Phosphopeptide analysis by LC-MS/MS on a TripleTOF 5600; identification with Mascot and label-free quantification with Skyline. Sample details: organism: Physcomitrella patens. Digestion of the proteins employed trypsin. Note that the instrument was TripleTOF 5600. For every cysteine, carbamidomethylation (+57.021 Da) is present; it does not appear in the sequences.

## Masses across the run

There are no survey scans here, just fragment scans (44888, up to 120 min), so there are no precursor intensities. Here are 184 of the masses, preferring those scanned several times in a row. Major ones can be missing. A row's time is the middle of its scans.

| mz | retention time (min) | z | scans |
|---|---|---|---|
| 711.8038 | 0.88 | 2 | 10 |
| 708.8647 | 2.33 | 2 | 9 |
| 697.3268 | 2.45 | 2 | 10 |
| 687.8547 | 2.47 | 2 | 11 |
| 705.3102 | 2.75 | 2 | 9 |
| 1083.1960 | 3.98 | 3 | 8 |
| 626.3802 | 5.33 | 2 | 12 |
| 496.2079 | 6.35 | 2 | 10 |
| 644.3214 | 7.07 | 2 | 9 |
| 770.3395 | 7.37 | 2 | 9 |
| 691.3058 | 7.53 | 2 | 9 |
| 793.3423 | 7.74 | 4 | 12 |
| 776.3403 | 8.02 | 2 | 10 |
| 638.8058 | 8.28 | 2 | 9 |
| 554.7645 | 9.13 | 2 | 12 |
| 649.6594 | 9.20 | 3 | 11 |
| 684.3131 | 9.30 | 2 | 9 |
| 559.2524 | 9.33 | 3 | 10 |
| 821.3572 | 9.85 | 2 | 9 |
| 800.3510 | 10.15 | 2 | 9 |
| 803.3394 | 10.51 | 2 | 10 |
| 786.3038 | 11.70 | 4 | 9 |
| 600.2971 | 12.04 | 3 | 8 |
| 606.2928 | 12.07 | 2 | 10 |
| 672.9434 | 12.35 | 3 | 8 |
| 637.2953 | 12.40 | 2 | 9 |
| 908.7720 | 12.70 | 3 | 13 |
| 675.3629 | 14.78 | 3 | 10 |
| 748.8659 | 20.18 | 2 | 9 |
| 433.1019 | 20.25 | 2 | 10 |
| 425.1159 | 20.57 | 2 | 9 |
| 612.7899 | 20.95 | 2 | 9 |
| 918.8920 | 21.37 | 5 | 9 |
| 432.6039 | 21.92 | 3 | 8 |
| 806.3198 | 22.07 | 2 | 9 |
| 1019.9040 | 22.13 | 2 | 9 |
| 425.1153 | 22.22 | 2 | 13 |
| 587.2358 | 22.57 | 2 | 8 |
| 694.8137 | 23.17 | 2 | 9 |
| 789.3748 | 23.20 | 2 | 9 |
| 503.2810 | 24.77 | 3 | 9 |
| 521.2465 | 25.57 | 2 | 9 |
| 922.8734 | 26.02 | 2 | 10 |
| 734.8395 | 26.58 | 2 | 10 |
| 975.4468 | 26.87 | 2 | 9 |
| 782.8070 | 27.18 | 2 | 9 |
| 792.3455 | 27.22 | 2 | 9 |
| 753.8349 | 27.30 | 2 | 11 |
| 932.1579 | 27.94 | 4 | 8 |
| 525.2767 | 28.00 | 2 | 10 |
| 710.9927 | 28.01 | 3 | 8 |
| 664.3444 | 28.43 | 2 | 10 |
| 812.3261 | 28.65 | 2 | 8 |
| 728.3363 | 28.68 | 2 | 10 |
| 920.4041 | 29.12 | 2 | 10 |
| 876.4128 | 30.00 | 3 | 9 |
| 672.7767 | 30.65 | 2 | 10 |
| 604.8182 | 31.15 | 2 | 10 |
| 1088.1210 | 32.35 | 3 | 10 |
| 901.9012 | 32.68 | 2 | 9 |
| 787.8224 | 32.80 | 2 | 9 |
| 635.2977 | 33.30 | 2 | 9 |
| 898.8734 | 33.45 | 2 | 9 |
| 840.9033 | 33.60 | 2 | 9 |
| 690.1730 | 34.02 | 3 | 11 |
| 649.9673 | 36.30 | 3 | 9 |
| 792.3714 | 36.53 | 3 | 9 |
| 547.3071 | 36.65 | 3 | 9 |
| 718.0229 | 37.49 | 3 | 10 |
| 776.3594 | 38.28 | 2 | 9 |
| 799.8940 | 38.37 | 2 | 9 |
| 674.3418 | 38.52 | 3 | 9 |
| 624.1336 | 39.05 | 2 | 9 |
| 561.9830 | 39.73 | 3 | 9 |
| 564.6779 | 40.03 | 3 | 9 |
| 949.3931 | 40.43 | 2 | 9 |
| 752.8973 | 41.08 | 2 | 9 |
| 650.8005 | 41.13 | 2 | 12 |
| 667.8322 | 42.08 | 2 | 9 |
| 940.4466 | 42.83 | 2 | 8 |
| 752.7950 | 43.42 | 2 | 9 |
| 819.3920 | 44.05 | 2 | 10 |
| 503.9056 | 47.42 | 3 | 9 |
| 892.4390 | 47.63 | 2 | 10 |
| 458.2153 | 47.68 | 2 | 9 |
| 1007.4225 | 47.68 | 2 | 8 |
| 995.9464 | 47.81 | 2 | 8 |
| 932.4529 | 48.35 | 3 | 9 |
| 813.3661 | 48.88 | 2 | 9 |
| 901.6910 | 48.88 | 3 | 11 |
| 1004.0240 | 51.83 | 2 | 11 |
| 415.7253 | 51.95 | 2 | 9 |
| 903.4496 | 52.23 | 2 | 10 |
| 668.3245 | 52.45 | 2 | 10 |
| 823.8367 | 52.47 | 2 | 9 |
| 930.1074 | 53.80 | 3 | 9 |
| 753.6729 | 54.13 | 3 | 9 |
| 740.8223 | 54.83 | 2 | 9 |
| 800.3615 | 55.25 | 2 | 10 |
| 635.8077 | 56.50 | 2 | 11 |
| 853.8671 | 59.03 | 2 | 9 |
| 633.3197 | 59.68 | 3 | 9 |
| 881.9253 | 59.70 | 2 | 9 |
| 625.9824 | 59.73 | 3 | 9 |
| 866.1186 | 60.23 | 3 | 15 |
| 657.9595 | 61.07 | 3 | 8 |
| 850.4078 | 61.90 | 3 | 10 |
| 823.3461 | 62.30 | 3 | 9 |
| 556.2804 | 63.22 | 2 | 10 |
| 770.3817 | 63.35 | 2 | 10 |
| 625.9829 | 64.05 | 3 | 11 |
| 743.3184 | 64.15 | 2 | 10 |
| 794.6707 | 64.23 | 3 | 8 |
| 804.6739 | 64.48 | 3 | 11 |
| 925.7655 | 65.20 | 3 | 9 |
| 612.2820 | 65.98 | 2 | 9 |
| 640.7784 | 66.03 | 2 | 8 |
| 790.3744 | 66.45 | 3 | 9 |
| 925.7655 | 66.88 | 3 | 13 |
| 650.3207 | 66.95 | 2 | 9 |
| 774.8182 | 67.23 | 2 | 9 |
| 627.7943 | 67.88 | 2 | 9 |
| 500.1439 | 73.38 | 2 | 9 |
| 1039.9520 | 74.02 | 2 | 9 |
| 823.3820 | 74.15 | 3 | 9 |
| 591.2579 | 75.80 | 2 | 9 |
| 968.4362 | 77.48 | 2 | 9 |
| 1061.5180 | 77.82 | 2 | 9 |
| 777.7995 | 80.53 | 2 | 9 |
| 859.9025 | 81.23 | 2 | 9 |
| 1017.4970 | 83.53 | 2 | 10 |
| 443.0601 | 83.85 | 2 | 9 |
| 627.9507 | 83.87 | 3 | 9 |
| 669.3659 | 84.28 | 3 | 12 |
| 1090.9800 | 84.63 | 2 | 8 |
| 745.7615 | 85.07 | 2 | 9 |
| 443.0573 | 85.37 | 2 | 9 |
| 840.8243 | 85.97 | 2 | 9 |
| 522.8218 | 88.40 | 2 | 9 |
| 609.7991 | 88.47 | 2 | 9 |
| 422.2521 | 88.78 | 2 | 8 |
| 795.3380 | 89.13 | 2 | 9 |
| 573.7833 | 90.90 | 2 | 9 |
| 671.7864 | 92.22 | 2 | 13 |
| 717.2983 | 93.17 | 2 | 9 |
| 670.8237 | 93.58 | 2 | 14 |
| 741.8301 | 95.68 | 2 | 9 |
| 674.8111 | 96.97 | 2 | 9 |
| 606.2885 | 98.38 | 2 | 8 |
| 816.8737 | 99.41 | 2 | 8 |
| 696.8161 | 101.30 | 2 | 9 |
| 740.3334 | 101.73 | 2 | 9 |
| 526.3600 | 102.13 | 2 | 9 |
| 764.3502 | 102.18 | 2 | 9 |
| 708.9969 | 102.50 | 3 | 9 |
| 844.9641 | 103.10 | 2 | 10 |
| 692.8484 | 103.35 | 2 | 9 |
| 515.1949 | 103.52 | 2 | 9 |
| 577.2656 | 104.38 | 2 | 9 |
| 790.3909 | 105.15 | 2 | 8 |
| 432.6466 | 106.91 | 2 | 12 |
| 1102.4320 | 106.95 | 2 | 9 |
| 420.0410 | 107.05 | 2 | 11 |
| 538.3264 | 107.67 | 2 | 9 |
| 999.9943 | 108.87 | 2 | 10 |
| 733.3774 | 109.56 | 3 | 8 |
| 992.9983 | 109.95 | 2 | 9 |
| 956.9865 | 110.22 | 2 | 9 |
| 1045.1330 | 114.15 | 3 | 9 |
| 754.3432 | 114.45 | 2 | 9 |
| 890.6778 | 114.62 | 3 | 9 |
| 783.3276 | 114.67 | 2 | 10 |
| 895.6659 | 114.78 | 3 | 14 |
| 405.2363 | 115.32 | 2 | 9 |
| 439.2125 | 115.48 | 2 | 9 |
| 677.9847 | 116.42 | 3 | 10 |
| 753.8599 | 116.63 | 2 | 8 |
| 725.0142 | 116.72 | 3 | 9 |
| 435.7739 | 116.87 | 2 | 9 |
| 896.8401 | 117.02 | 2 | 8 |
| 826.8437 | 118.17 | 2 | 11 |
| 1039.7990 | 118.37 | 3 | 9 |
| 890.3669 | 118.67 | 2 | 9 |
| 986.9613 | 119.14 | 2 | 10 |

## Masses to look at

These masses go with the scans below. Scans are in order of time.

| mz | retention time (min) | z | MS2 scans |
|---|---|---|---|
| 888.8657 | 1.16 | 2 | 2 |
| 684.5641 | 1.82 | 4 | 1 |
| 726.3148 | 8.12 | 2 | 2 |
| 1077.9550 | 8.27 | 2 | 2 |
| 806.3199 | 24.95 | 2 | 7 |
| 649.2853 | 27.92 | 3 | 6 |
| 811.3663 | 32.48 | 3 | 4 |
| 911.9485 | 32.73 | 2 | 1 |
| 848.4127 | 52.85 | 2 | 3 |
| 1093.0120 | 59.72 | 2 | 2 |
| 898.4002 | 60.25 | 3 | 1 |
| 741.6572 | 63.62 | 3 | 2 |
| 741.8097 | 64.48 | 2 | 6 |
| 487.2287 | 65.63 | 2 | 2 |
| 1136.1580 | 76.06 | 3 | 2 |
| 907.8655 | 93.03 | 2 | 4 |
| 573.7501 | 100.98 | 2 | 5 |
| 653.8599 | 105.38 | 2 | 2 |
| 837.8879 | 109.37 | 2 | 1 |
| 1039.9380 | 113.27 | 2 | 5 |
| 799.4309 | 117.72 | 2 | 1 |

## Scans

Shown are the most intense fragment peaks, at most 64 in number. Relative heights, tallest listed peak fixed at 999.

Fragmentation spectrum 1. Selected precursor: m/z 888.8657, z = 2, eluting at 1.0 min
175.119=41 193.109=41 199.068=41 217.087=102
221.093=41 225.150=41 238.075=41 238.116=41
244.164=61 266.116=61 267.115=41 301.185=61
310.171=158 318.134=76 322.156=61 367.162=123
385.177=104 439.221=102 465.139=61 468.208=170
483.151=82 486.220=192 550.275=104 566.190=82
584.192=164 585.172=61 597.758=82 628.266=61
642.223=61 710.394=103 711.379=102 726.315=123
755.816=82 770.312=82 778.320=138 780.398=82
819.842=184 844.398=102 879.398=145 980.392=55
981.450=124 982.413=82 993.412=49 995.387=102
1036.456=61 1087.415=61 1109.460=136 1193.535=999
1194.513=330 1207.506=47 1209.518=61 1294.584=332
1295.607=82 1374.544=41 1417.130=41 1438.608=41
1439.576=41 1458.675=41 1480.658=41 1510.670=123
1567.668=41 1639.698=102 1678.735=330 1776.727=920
Sequence: S(ph)VSETPDGDEQLEYK
Probability: 85%
Marked peaks: y2 = 310.171; b4-H3PO4 = 385.177; y3 = 439.221; b4-H2O = 465.139; b4 = 483.151; b5-H3PO4 = 486.220; b5-H2O = 566.190; b5 = 584.192; y13++ = 755.816; y8 = 981.450; y10 = 1193.535; y11 = 1294.584; y13 = 1510.670; precursor = 1776.727

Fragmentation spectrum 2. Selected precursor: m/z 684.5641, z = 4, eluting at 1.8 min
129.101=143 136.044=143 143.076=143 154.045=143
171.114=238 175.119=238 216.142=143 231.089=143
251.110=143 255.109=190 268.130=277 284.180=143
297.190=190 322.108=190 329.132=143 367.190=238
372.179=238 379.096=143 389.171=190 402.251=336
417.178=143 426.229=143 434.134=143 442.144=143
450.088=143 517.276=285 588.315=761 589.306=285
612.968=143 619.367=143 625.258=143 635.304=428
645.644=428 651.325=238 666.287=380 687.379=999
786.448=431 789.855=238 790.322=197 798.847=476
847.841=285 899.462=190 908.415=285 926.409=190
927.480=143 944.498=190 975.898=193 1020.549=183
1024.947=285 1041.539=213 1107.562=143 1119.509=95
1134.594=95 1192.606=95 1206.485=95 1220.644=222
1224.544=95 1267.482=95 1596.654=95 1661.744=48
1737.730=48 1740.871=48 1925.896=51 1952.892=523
Sequence: RSLS(ph)HTSKDDDQEDPSAVVADVQR
Probability: 30%
Alternatives: RS(ph)LSHTSKDDDQEDPSAVVADVQR [25%]; RSLSHTS(ph)KDDDQEDPSAVVADVQR [20%]; RSLSHT(ph)SKDDDQEDPSAVVADVQR [15%]
The site of the modification is ambiguous.
Marked peaks (top candidate): y1 = 175.119; a2 = 216.142; y3 = 402.251; y4 = 517.276; y5 = 588.315; y6 = 687.379; y7 = 786.448; b13++ = 790.322; b14-H3PO4++ = 798.847; b14++ = 847.841; b17-H3PO4++ = 926.409; y9-NH3 = 927.480; y9 = 944.498; b18++ = 1024.947; b11-H3PO4 = 1224.544

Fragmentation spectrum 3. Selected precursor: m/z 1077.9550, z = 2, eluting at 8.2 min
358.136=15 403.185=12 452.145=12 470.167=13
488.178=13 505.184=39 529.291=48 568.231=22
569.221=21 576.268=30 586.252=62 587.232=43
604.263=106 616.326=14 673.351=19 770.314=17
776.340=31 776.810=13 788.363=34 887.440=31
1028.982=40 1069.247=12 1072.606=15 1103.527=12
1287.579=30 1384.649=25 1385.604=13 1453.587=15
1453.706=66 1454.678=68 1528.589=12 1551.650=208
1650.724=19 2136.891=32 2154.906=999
Sequence: SNSSEVPS(ph)PSTDVDGSPGLDK
Probability: 85%
Marked peaks: b4-H2O = 358.136; b5 = 505.184; y5 = 529.291; b6-H2O = 586.252; b6-NH3 = 587.232; b6 = 604.263; y6 = 616.326; y7 = 673.351; y15++ = 776.340; y8 = 788.363; y9 = 887.440; precursor-H3PO4++ = 1028.982; y11 = 1103.527; y15-H3PO4 = 1453.706; y15 = 1551.650; y16 = 1650.724; precursor = 2154.906

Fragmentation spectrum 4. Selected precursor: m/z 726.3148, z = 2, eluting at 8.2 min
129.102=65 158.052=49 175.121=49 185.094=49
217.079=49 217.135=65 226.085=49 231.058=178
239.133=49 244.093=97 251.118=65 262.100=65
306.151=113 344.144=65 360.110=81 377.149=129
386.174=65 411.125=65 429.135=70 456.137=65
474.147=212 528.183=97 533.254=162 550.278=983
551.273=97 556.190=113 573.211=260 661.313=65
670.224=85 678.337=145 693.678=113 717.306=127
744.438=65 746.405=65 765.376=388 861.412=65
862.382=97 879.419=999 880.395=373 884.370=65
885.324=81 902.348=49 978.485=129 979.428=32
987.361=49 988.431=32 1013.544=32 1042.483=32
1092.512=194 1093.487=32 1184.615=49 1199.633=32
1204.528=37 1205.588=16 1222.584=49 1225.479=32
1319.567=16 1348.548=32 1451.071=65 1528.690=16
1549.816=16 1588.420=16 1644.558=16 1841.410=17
Sequence: DDENVNSQPFMR
Probability: 99%
Marked peaks: y1 = 175.121; b2 = 231.058; EN internal = 244.093; b3 = 360.110; b4-H2O = 456.137; b4 = 474.147; y4-NH3 = 533.254; y4 = 550.278; b5-NH3 = 556.190; b5 = 573.211; y5-NH3 = 661.313; b6-NH3 = 670.224; y5 = 678.337; precursor-H2O++ = 717.306; y6 = 765.376; y7-H2O = 861.412; y7-NH3 = 862.382; y7 = 879.419; b8-NH3 = 885.324; b8 = 902.348; y8 = 978.485; y9 = 1092.512; y10-NH3 = 1204.528; y11-NH3 = 1319.567

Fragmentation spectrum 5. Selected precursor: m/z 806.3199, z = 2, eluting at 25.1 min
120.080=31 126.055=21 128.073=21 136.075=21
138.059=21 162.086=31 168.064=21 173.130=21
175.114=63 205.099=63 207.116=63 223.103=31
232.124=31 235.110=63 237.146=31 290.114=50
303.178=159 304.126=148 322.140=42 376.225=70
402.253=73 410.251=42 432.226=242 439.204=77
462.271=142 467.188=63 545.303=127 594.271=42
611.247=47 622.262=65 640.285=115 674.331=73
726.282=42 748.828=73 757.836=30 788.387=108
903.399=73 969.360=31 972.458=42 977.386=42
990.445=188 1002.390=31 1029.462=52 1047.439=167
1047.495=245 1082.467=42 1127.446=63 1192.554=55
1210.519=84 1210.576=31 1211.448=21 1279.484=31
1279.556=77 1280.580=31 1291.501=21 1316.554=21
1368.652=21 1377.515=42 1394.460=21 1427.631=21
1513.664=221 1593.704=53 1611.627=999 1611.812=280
Sequence: SFS(ph)YGSDNELEAGR
Probability: 65%
Alternatives: SFSYGS(ph)DNELEAGR [35%]
The site of the modification is ambiguous.
Marked peaks (top candidate): Imm-F = 120.080; Imm-Y = 136.075; a2 = 207.116; b2 = 235.110; y3 = 303.178; b3-H3PO4 = 304.126; y4 = 432.226; b4-H3PO4 = 467.188; y5 = 545.303; b6-H3PO4 = 611.247; y12-H3PO4++ = 640.285; b7-H3PO4 = 726.282; y7 = 788.387; y8 = 903.399; b9-H3PO4 = 969.360; y9 = 990.445; y10-H2O = 1029.462; y11 = 1210.519; y12-H3PO4 = 1279.556; y12 = 1377.515; precursor = 1611.627

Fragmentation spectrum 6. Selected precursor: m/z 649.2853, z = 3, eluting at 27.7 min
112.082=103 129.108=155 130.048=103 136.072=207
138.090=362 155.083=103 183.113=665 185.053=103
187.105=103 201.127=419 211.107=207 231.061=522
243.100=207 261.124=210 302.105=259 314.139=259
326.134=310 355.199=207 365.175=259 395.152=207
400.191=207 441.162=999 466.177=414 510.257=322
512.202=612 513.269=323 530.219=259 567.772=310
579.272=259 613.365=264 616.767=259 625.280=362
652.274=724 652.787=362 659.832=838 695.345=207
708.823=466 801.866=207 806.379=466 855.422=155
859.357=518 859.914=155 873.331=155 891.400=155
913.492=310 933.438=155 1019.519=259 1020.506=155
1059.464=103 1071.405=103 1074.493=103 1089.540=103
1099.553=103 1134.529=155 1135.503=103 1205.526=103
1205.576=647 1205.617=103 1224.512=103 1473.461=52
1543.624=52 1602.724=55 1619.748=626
Sequence: EVDDALADGRPYICGS(ph)K
Probability: 98%
Marked peaks: a2 = 201.127; b2-H2O = 211.107; PY internal = 261.124; b3-H2O = 326.134; y6-H2O++ = 395.152; b4-H2O = 441.162; y9-H3PO4++ = 510.257; b5-H2O = 512.202; b5 = 530.219; y10-H3PO4++ = 567.772; y10++ = 616.767; b6-H2O = 625.280; y11++ = 652.274; y12-H3PO4++ = 659.832; y13-H3PO4++ = 695.345; y12++ = 708.823; y14++ = 801.866; y7-H3PO4 = 806.379; y15++ = 859.357; y16-H3PO4++ = 859.914; y9-H3PO4 = 1019.519; y10-H3PO4 = 1134.529; y11-H3PO4 = 1205.576; y14 = 1602.724; y15-H3PO4 = 1619.748

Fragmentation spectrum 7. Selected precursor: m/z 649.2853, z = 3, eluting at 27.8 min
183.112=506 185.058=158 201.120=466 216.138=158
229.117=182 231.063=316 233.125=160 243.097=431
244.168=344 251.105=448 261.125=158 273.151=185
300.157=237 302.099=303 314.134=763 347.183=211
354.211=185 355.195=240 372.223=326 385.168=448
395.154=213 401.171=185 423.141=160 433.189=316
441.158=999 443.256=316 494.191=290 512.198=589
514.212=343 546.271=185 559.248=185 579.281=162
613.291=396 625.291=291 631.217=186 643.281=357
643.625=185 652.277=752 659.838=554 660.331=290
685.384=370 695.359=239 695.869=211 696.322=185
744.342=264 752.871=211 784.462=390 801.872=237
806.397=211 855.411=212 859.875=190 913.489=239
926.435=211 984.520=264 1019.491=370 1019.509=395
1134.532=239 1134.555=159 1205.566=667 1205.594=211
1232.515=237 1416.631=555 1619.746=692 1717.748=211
Sequence: EVDDALADGRPYICGS(ph)K
Probability: 99%
Marked peaks: a2 = 201.120; y2-H3PO4 = 216.138; b2 = 229.117; DD internal = 231.063; PY internal = 261.125; y3-H3PO4 = 273.151; DAL internal = 300.157; DDA internal = 302.099; y6-H2O++ = 395.154; y4-H3PO4 = 433.189; b4-H2O = 441.158; b5-H2O = 512.198; y5-H3PO4 = 546.271; y9++ = 559.248; b6-H2O = 625.291; b6 = 643.281; y11++ = 652.277; y12-H3PO4++ = 659.838; y13-H3PO4++ = 695.359; b7-H2O = 696.322; y13++ = 744.342; y14-H3PO4++ = 752.871; y7-H3PO4 = 806.397; y9-H3PO4 = 1019.509; y10-H3PO4 = 1134.532; y11-H3PO4 = 1205.566; y10 = 1232.515; y12 = 1416.631; y15-H3PO4 = 1619.746; y15 = 1717.748

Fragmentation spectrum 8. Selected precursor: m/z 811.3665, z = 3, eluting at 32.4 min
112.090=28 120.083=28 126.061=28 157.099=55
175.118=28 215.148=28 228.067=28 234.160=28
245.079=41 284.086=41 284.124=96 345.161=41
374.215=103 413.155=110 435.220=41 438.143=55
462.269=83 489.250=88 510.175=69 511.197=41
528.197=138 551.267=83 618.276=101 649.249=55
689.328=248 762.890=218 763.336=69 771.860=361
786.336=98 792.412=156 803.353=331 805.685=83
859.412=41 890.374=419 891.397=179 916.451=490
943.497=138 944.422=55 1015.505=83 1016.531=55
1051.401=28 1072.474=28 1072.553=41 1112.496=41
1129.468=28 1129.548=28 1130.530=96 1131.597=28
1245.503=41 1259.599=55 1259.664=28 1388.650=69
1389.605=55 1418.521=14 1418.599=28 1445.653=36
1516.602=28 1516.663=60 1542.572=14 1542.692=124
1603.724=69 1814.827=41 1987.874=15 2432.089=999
Sequence: GGRS(ph)PNLQPGEEDVLNAEDAQR
Probability: 99%
Marked peaks: y1 = 175.118; ED internal = 245.079; PGE internal = 284.124; y6++ = 345.161; y3 = 374.215; b4 = 438.143; y4 = 489.250; PGEED internal = 528.197; b6-H3PO4 = 551.267; y5 = 618.276; b6 = 649.249; y6 = 689.328; y14-NH3++ = 763.336; y14++ = 771.860; y7-NH3 = 786.336; b8-H3PO4 = 792.412; y7 = 803.353; precursor-NH3+++ = 805.685; b8 = 890.374; y8 = 916.451; y9 = 1015.505; y19-H2O++ = 1072.474; b21++ = 1129.468; y10 = 1130.530; y11 = 1259.599; y12 = 1388.650; y13 = 1445.653; b14 = 1516.663; y14 = 1542.692; b17 = 1814.827; precursor = 2432.089

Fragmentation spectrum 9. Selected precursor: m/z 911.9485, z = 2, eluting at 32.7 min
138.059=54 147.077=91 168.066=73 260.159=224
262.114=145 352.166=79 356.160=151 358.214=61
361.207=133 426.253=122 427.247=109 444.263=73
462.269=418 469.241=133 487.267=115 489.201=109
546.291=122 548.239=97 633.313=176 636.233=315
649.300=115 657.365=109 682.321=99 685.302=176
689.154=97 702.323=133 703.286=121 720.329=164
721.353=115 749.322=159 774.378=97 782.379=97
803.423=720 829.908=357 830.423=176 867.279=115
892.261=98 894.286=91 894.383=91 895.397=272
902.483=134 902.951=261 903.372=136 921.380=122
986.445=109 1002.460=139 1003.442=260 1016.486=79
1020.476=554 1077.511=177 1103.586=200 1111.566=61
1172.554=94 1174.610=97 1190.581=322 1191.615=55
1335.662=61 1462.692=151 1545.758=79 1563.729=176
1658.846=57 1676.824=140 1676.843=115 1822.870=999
Sequence: NFTGQTASNVGLSGQTIQ
Probability: 99%
Marked peaks: y1 = 147.077; y2 = 260.159; b2 = 262.114; y3 = 361.207; y5 = 546.291; b5 = 548.239; y6 = 633.313; b6 = 649.300; b7-H2O = 702.323; b7 = 720.329; y8 = 803.423; y9 = 902.483; precursor-H2O++ = 902.951; b10-H2O = 1002.460; b10-NH3 = 1003.442; b10 = 1020.476; b11 = 1077.511; y11 = 1103.586; b12-H2O = 1172.554; y12 = 1174.610; b12 = 1190.581; b15 = 1462.692; b16-H2O = 1545.758; b16 = 1563.729; b17-H2O = 1658.846; b17 = 1676.824

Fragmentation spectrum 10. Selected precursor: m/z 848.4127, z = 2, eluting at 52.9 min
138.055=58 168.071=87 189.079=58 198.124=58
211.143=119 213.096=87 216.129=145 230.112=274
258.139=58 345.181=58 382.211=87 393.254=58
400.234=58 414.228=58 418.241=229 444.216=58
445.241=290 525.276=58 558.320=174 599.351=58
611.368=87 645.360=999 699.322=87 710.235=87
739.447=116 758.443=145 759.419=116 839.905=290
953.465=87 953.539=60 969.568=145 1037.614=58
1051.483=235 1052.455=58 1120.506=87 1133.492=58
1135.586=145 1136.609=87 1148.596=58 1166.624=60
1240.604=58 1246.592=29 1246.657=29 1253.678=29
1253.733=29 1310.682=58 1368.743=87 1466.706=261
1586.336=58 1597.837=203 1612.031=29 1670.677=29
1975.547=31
Sequence: SSLGSES(ph)PLISISKPN
Probability: 50%
Alternatives: SSLGSES(ph)PLISLSKPN [50%]
The sequence fits with Ile and with Leu.
Marked peaks (top candidate): PL internal = 211.143; y2 = 230.112; b4 = 345.181; y4 = 445.241; y5 = 558.320; y6 = 645.360; b7-H2O = 710.235; y7 = 758.443; precursor-NH3++ = 839.905; y10-H3PO4 = 1037.614; b10 = 1051.483; b11-H2O = 1120.506; y10 = 1135.586; y11-H3PO4 = 1166.624; y11-H2O = 1246.592; y12-H3PO4 = 1253.678; y13-H3PO4 = 1310.682; b14-H3PO4 = 1368.743; b14 = 1466.706

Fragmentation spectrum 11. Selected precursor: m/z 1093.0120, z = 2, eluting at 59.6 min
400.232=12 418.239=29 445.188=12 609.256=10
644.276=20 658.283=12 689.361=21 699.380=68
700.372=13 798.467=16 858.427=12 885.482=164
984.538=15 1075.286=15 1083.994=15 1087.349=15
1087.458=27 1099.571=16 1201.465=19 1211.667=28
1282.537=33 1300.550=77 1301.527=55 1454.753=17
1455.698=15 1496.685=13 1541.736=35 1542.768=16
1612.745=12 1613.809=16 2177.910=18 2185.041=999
Sequence: LSEDQAS(ph)YINVPVGGPYKPA
Probability: 60%
Alternatives: LSEDQASY(ph)INVPVGGPYKPA [30%]
The site of the modification is ambiguous.
Marked peaks (top candidate): b4 = 445.188; b6 = 644.276; y7 = 689.361; y9 = 885.482; y10 = 984.538; precursor-H2O++ = 1083.994; b10 = 1201.465; y12 = 1211.667; b11-H2O = 1282.537; b11 = 1300.550; b14-H3PO4 = 1455.698; b13 = 1496.685; y14 = 1541.736; y15 = 1612.745

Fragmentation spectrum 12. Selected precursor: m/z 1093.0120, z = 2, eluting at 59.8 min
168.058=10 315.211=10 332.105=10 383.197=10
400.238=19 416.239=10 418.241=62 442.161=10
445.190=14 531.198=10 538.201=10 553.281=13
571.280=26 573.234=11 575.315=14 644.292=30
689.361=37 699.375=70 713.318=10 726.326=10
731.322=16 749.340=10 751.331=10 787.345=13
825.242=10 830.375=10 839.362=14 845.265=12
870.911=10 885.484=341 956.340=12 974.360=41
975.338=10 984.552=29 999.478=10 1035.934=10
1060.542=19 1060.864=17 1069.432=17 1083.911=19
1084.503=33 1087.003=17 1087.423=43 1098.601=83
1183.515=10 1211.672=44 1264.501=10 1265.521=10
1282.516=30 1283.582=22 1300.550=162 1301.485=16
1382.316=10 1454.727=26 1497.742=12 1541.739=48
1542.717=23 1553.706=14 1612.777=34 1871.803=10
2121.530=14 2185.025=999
Sequence: LSEDQASY(ph)INVPVGGPYKPA
Probability: 99%
Marked peaks: b4 = 445.190; y5 = 575.315; b6 = 644.292; y7 = 689.361; b7-H2O = 713.318; b7 = 731.322; y16++ = 870.911; y9 = 885.484; b8-H2O = 956.340; b8 = 974.360; y10 = 984.552; b9-H2O = 1069.432; precursor-NH3++ = 1084.503; b9 = 1087.423; y11 = 1098.601; y12 = 1211.672; b11-H2O = 1282.516; b11 = 1300.550; y13 = 1454.727; y14 = 1541.739; b14 = 1553.706; y15 = 1612.777; precursor = 2185.025

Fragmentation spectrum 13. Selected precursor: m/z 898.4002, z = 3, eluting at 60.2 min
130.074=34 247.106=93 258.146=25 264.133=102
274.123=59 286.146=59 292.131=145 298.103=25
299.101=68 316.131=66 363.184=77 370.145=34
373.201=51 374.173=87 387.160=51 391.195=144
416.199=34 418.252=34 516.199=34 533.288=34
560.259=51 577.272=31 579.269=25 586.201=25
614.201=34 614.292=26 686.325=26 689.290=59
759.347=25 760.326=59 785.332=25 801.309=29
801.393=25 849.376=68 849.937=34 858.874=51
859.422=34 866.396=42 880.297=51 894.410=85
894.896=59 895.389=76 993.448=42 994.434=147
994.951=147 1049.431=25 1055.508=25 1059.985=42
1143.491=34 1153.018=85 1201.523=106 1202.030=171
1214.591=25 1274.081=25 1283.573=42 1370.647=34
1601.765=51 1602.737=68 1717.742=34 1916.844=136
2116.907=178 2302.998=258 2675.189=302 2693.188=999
Sequence: QYVWEAEADSGSYTIREETDSEK
Probability: 99%
Marked peaks: y2-H2O = 258.146; a2 = 264.133; b2-H2O = 274.123; b2 = 292.131; y3 = 363.184; b3-NH3 = 374.173; b3 = 391.195; b4-NH3 = 560.259; b4 = 577.272; y5 = 579.269; b5-NH3 = 689.290; b6-H2O = 759.347; b6-NH3 = 760.326; y15++ = 858.874; y16++ = 894.410; y8 = 993.448; y18++ = 994.434; y20-NH3++ = 1143.491; y21++ = 1201.523; y21++ isotope = 1202.030; y22-H2O++ = 1274.081; y11 = 1370.647; y17 = 1916.844; y19 = 2116.907; y20 = 2302.998; precursor = 2693.188

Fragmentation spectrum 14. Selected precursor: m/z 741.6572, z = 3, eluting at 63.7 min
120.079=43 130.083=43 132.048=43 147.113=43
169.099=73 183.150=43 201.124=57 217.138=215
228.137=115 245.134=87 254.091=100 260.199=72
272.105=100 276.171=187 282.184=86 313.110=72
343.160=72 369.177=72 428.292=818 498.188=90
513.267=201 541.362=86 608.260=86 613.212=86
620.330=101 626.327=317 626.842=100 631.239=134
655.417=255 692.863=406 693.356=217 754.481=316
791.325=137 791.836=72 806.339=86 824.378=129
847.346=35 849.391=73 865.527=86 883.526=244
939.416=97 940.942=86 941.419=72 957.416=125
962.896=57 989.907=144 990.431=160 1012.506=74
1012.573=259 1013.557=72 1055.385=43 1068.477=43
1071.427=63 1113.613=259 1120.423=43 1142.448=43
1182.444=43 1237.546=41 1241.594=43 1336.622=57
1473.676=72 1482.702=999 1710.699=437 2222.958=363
Sequence: none found

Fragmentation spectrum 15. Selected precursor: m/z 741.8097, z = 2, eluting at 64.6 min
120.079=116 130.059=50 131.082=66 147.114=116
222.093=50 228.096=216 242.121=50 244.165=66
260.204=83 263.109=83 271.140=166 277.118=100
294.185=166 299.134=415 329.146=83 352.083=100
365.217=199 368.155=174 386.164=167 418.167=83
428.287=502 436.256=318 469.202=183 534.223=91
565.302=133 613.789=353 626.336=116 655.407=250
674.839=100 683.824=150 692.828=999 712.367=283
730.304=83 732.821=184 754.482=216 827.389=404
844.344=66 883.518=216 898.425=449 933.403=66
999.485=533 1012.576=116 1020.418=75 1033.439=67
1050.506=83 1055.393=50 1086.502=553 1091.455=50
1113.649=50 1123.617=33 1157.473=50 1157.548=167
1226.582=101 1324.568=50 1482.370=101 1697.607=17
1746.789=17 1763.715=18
Sequence: SAS(ph)ASTADFEAAFK
Probability: 90%
Alternatives: S(ph)ASASTADFEAAFK [5%]
The site of the modification is ambiguous.
Marked peaks (top candidate): Imm-F = 120.079; a2 = 131.082; y1 = 147.114; b3-H3PO4 = 228.096; FE internal = 277.118; y2 = 294.185; b4-H3PO4 = 299.134; y3 = 365.217; b5-H3PO4 = 386.164; y4 = 436.256; y5 = 565.302; y12-H3PO4++ = 613.789; precursor-H3PO4++ = 692.828; y6 = 712.367; y7 = 827.389; y8 = 898.425; y9 = 999.485; b11-H3PO4 = 1020.418; y10 = 1086.502; b12-H3PO4 = 1091.455; y11 = 1157.548; y12-H3PO4 = 1226.582; y12 = 1324.568

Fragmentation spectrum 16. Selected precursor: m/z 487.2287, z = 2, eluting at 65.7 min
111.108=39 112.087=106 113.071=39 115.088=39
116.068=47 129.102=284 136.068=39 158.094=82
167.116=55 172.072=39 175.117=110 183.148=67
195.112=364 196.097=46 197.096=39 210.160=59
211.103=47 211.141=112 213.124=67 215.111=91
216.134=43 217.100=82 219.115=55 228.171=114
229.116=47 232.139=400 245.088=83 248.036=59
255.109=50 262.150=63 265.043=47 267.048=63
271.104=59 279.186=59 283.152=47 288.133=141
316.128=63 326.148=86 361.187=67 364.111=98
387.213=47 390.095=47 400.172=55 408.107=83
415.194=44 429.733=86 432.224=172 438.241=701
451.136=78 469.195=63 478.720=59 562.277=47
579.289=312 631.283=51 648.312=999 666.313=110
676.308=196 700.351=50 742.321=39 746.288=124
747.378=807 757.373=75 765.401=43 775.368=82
Sequence: KVS(ph)FAEGR
Probability: 99%
Marked peaks: Imm-R-NH3 = 112.087; y1-NH3 = 158.094; y1 = 175.117; b2-H2O = 210.160; b2-NH3 = 211.141; y2-NH3 = 215.111; FA internal = 219.115; b2 = 228.171; y2 = 232.139; y3 = 361.187; b7++ = 400.172; y4-NH3 = 415.194; y4 = 432.224; precursor-H3PO4++ = 438.241; precursor-NH3++ = 478.720; y5 = 579.289; y6-H3PO4 = 648.312; b6 = 742.321; y6 = 746.288; y7-H3PO4 = 747.378

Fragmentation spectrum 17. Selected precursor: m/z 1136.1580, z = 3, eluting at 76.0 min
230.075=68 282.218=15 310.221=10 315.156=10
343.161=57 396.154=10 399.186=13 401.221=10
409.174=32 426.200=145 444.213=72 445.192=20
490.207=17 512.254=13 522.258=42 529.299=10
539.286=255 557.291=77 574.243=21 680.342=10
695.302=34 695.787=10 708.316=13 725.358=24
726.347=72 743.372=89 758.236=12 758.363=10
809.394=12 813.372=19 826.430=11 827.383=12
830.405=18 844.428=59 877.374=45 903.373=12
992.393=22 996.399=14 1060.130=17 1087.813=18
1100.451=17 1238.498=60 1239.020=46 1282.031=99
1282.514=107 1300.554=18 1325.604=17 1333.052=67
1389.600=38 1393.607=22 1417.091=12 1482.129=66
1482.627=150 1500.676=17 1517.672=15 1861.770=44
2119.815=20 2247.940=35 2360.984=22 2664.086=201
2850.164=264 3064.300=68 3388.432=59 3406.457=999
Sequence: DNLTLWTSDLQEEGGDDQPKGDDM(ox)RPEEAE
Probability: 98%
Marked peaks: b2 = 230.075; b3 = 343.161; TLW internal = 401.221; b4-H2O = 426.200; b4 = 444.213; a5 = 529.299; b5-H2O = 539.286; b5 = 557.291; y5 = 574.243; y12++ = 695.302; b6-H2O = 725.358; b6-NH3 = 726.347; b6 = 743.372; y7-CH4SO = 813.372; b7-NH3 = 827.383; b7 = 844.428; y7 = 877.374; y8 = 992.393; y10-CH4SO = 1100.451; y22++ = 1238.498; y23++ = 1282.031; y12-CH4SO = 1325.604; y12 = 1389.600; b25++ = 1417.091; y26++ = 1482.129; y26++ isotope = 1482.627; y13 = 1517.672; y17 = 1861.770; y19 = 2119.815; y21 = 2360.984; y24 = 2664.086; y25 = 2850.164; y27 = 3064.300; precursor = 3406.457

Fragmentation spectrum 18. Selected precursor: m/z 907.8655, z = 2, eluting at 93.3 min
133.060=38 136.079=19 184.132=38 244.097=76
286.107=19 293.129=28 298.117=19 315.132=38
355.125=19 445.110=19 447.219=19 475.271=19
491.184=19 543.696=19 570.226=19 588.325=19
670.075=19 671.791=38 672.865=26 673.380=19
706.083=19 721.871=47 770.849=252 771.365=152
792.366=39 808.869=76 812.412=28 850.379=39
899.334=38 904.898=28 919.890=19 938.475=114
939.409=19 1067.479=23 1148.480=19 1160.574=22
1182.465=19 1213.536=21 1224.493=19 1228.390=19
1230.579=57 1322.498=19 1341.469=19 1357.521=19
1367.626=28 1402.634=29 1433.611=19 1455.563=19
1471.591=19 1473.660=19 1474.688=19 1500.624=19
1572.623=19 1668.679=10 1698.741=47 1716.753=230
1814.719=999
Sequence: DQAGDYEGSS(ph)HLDNVK
Probability: 45%
Alternatives: DQAGDYEGS(ph)SHLDNVK [45%]
The site of the modification is ambiguous.
Marked peaks (top candidate): b2 = 244.097; b3 = 315.132; b4-NH3 = 355.125; y5 = 588.325; precursor-NH3++ = 899.334; y9-H3PO4 = 938.475; y10-NH3 = 1148.480; y11-H3PO4 = 1230.579; b13-H3PO4 = 1357.521; y13-H3PO4 = 1402.634; b14-H3PO4 = 1471.591; y14-H3PO4 = 1473.660; y13 = 1500.624; precursor = 1814.719

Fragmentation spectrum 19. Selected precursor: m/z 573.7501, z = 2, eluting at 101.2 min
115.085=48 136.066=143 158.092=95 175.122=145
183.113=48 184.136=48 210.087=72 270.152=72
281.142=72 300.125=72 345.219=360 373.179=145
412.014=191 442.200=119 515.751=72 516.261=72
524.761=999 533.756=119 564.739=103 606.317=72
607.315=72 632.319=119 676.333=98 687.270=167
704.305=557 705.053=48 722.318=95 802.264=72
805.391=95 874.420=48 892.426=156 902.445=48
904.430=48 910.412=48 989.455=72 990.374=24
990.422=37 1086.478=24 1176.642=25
Sequence: RSES(ph)FDLGR
Probability: 98%
Marked peaks: y1-NH3 = 158.092; y1 = 175.122; y3 = 345.219; b3 = 373.179; b4-H3PO4 = 442.200; precursor-H3PO4++ = 524.761; precursor-H2O++ = 564.739; y5 = 607.315; y6-H3PO4 = 676.333; b6-H3PO4 = 704.305; b6 = 802.264; y7-H3PO4 = 805.391; y8-H3PO4 = 892.426; y8 = 990.374

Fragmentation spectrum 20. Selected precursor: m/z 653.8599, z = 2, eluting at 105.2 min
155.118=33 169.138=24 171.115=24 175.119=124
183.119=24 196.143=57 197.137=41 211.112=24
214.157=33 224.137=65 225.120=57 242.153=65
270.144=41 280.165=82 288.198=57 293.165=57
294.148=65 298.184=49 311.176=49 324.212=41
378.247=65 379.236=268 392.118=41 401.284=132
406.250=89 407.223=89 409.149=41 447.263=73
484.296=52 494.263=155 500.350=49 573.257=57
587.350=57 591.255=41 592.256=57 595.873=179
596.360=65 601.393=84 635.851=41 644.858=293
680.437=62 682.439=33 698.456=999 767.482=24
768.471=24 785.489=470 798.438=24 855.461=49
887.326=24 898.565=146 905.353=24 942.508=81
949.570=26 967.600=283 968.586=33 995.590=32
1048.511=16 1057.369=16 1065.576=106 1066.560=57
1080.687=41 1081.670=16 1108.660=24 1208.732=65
Sequence: QLS(ph)LSPTVLLR
Probability: 99%
Marked peaks: y1 = 175.119; a2 = 214.157; b2-H2O = 224.137; b2-NH3 = 225.120; b2 = 242.153; y2 = 288.198; b3-H3PO4 = 311.176; b3-NH3 = 392.118; y3 = 401.284; b3 = 409.149; y9-H3PO4++ = 484.296; y4 = 500.350; b5-H2O = 591.255; y5 = 601.393; precursor-H2O++ = 644.858; y6-H2O = 680.437; y6 = 698.456; y7-H2O = 767.482; y7-NH3 = 768.471; y7 = 785.489; y8 = 898.565; y9-H3PO4 = 967.600; y9 = 1065.576; y10-H3PO4 = 1080.687

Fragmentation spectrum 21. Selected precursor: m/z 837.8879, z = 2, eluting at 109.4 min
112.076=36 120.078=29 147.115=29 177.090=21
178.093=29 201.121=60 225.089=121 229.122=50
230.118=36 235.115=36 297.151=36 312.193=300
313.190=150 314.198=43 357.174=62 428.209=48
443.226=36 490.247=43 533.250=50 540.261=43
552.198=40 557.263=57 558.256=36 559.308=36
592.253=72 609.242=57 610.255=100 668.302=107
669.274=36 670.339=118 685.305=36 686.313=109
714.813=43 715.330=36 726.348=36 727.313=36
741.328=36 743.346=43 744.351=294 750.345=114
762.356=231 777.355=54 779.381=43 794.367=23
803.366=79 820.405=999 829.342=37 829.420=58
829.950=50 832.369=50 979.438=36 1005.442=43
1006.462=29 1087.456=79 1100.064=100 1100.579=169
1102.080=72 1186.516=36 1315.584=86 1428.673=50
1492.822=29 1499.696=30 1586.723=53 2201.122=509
Sequence: DLQAEIDDGEVEIASA
Probability: 90%
Marked peaks: y2 = 177.090; a2 = 201.121; b2 = 229.122; y3-H2O = 230.118; b3 = 357.174; b4 = 428.209; y5 = 490.247; b5 = 557.263; b6 = 670.339; y10 = 1005.442; y14-H2O = 1428.673

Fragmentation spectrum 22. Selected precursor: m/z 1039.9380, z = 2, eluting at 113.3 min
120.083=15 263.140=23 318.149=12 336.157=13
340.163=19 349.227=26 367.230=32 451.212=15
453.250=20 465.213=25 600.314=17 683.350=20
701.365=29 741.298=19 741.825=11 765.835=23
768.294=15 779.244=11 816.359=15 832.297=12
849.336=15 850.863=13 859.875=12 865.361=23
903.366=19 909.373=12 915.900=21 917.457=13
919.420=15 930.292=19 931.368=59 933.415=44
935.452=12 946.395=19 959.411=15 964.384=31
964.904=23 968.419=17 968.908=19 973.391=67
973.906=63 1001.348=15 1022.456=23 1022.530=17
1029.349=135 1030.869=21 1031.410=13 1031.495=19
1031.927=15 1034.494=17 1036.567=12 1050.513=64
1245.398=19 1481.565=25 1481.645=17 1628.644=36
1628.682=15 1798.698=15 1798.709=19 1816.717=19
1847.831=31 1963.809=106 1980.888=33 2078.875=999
Sequence: S(ph)YSNM(ox)HNVPNQLFTSFP
Probability: 60%
Alternatives: SYS(ph)NM(ox)HNVPNQLFTSFP [30%]
The site of the modification is ambiguous.
Marked peaks (top candidate): Imm-F = 120.083; y2 = 263.140; FTS internal = 336.157; PNQ internal = 340.163; y4 = 451.212; PNQLF internal = 600.314; PNQLFT internal = 701.365; b12++ = 741.298; b13-H3PO4++ = 765.835; b14-H3PO4++ = 816.359; b7-H3PO4 = 832.297; b15-H3PO4++ = 859.875; b14++ = 865.361; b7 = 930.292; b8-H3PO4 = 931.368; b16-H3PO4++ = 933.415; y8-H2O = 935.452; b16-H2O++ = 973.391; b16-NH3++ = 973.906; a8 = 1001.348; b8 = 1029.349; precursor-NH3++ = 1031.410; y9 = 1050.513; b12 = 1481.565; b13 = 1628.644; b15-H2O = 1798.709; b15 = 1816.717; b16 = 1963.809; precursor = 2078.875

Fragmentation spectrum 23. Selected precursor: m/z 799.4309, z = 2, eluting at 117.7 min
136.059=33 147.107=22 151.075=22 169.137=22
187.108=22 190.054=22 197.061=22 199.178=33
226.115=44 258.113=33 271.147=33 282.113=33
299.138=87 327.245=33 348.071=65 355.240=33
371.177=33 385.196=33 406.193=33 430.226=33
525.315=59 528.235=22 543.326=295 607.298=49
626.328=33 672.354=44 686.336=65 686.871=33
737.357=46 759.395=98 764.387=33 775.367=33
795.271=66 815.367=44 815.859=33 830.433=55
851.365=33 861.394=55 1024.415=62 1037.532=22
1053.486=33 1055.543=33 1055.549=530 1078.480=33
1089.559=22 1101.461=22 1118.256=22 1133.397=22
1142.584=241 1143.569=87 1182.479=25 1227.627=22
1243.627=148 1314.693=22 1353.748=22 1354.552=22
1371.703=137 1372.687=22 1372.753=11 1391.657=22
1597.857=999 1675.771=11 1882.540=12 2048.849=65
Sequence: LIGATSPQASEPGTIR
Probability: 90%
Marked peaks: a2 = 199.178; b4 = 355.240; y5-H2O = 525.315; y5 = 543.326; y14++ = 686.336; y7 = 759.395; y8 = 830.433; b11-H2O = 1037.532; b11 = 1055.543; y10 = 1055.549; y11 = 1142.584; y12 = 1243.627; y14 = 1371.703; precursor = 1597.857

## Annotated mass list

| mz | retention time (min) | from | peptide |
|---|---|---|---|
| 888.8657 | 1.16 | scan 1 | S(ph)VSETPDGDEQLEYK |
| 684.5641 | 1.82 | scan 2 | RSLS(ph)HTSKDDDQEDPSAVVADVQR (site uncertain) |
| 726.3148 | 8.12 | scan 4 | DDENVNSQPFMR |
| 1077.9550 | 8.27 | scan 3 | SNSSEVPS(ph)PSTDVDGSPGLDK |
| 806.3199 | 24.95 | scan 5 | SFS(ph)YGSDNELEAGR (site uncertain) |
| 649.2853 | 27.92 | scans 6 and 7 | EVDDALADGRPYICGS(ph)K |
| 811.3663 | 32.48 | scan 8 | GGRS(ph)PNLQPGEEDVLNAEDAQR |
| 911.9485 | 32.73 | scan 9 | NFTGQTASNVGLSGQTIQ |
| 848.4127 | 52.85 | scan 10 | SSLGSES(ph)PLISISKPN (I or L uncertain) |
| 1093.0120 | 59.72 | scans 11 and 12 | LSEDQASY(ph)INVPVGGPYKPA |
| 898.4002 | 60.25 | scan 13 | QYVWEAEADSGSYTIREETDSEK |
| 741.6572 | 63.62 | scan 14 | unknown |
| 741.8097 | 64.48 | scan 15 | SAS(ph)ASTADFEAAFK (site uncertain) |
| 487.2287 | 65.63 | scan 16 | KVS(ph)FAEGR |
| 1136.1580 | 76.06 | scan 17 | DNLTLWTSDLQEEGGDDQPKGDDM(ox)RPEEAE |
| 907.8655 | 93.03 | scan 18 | DQAGDYEGSS(ph)HLDNVK (site uncertain) |
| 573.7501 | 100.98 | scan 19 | RSES(ph)FDLGR |
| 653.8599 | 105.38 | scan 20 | QLS(ph)LSPTVLLR |
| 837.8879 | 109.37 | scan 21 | DLQAEIDDGEVEIASA |
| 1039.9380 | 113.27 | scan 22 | S(ph)YSNM(ox)HNVPNQLFTSFP (site uncertain) |
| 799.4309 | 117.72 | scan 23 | LIGATSPQASEPGTIR |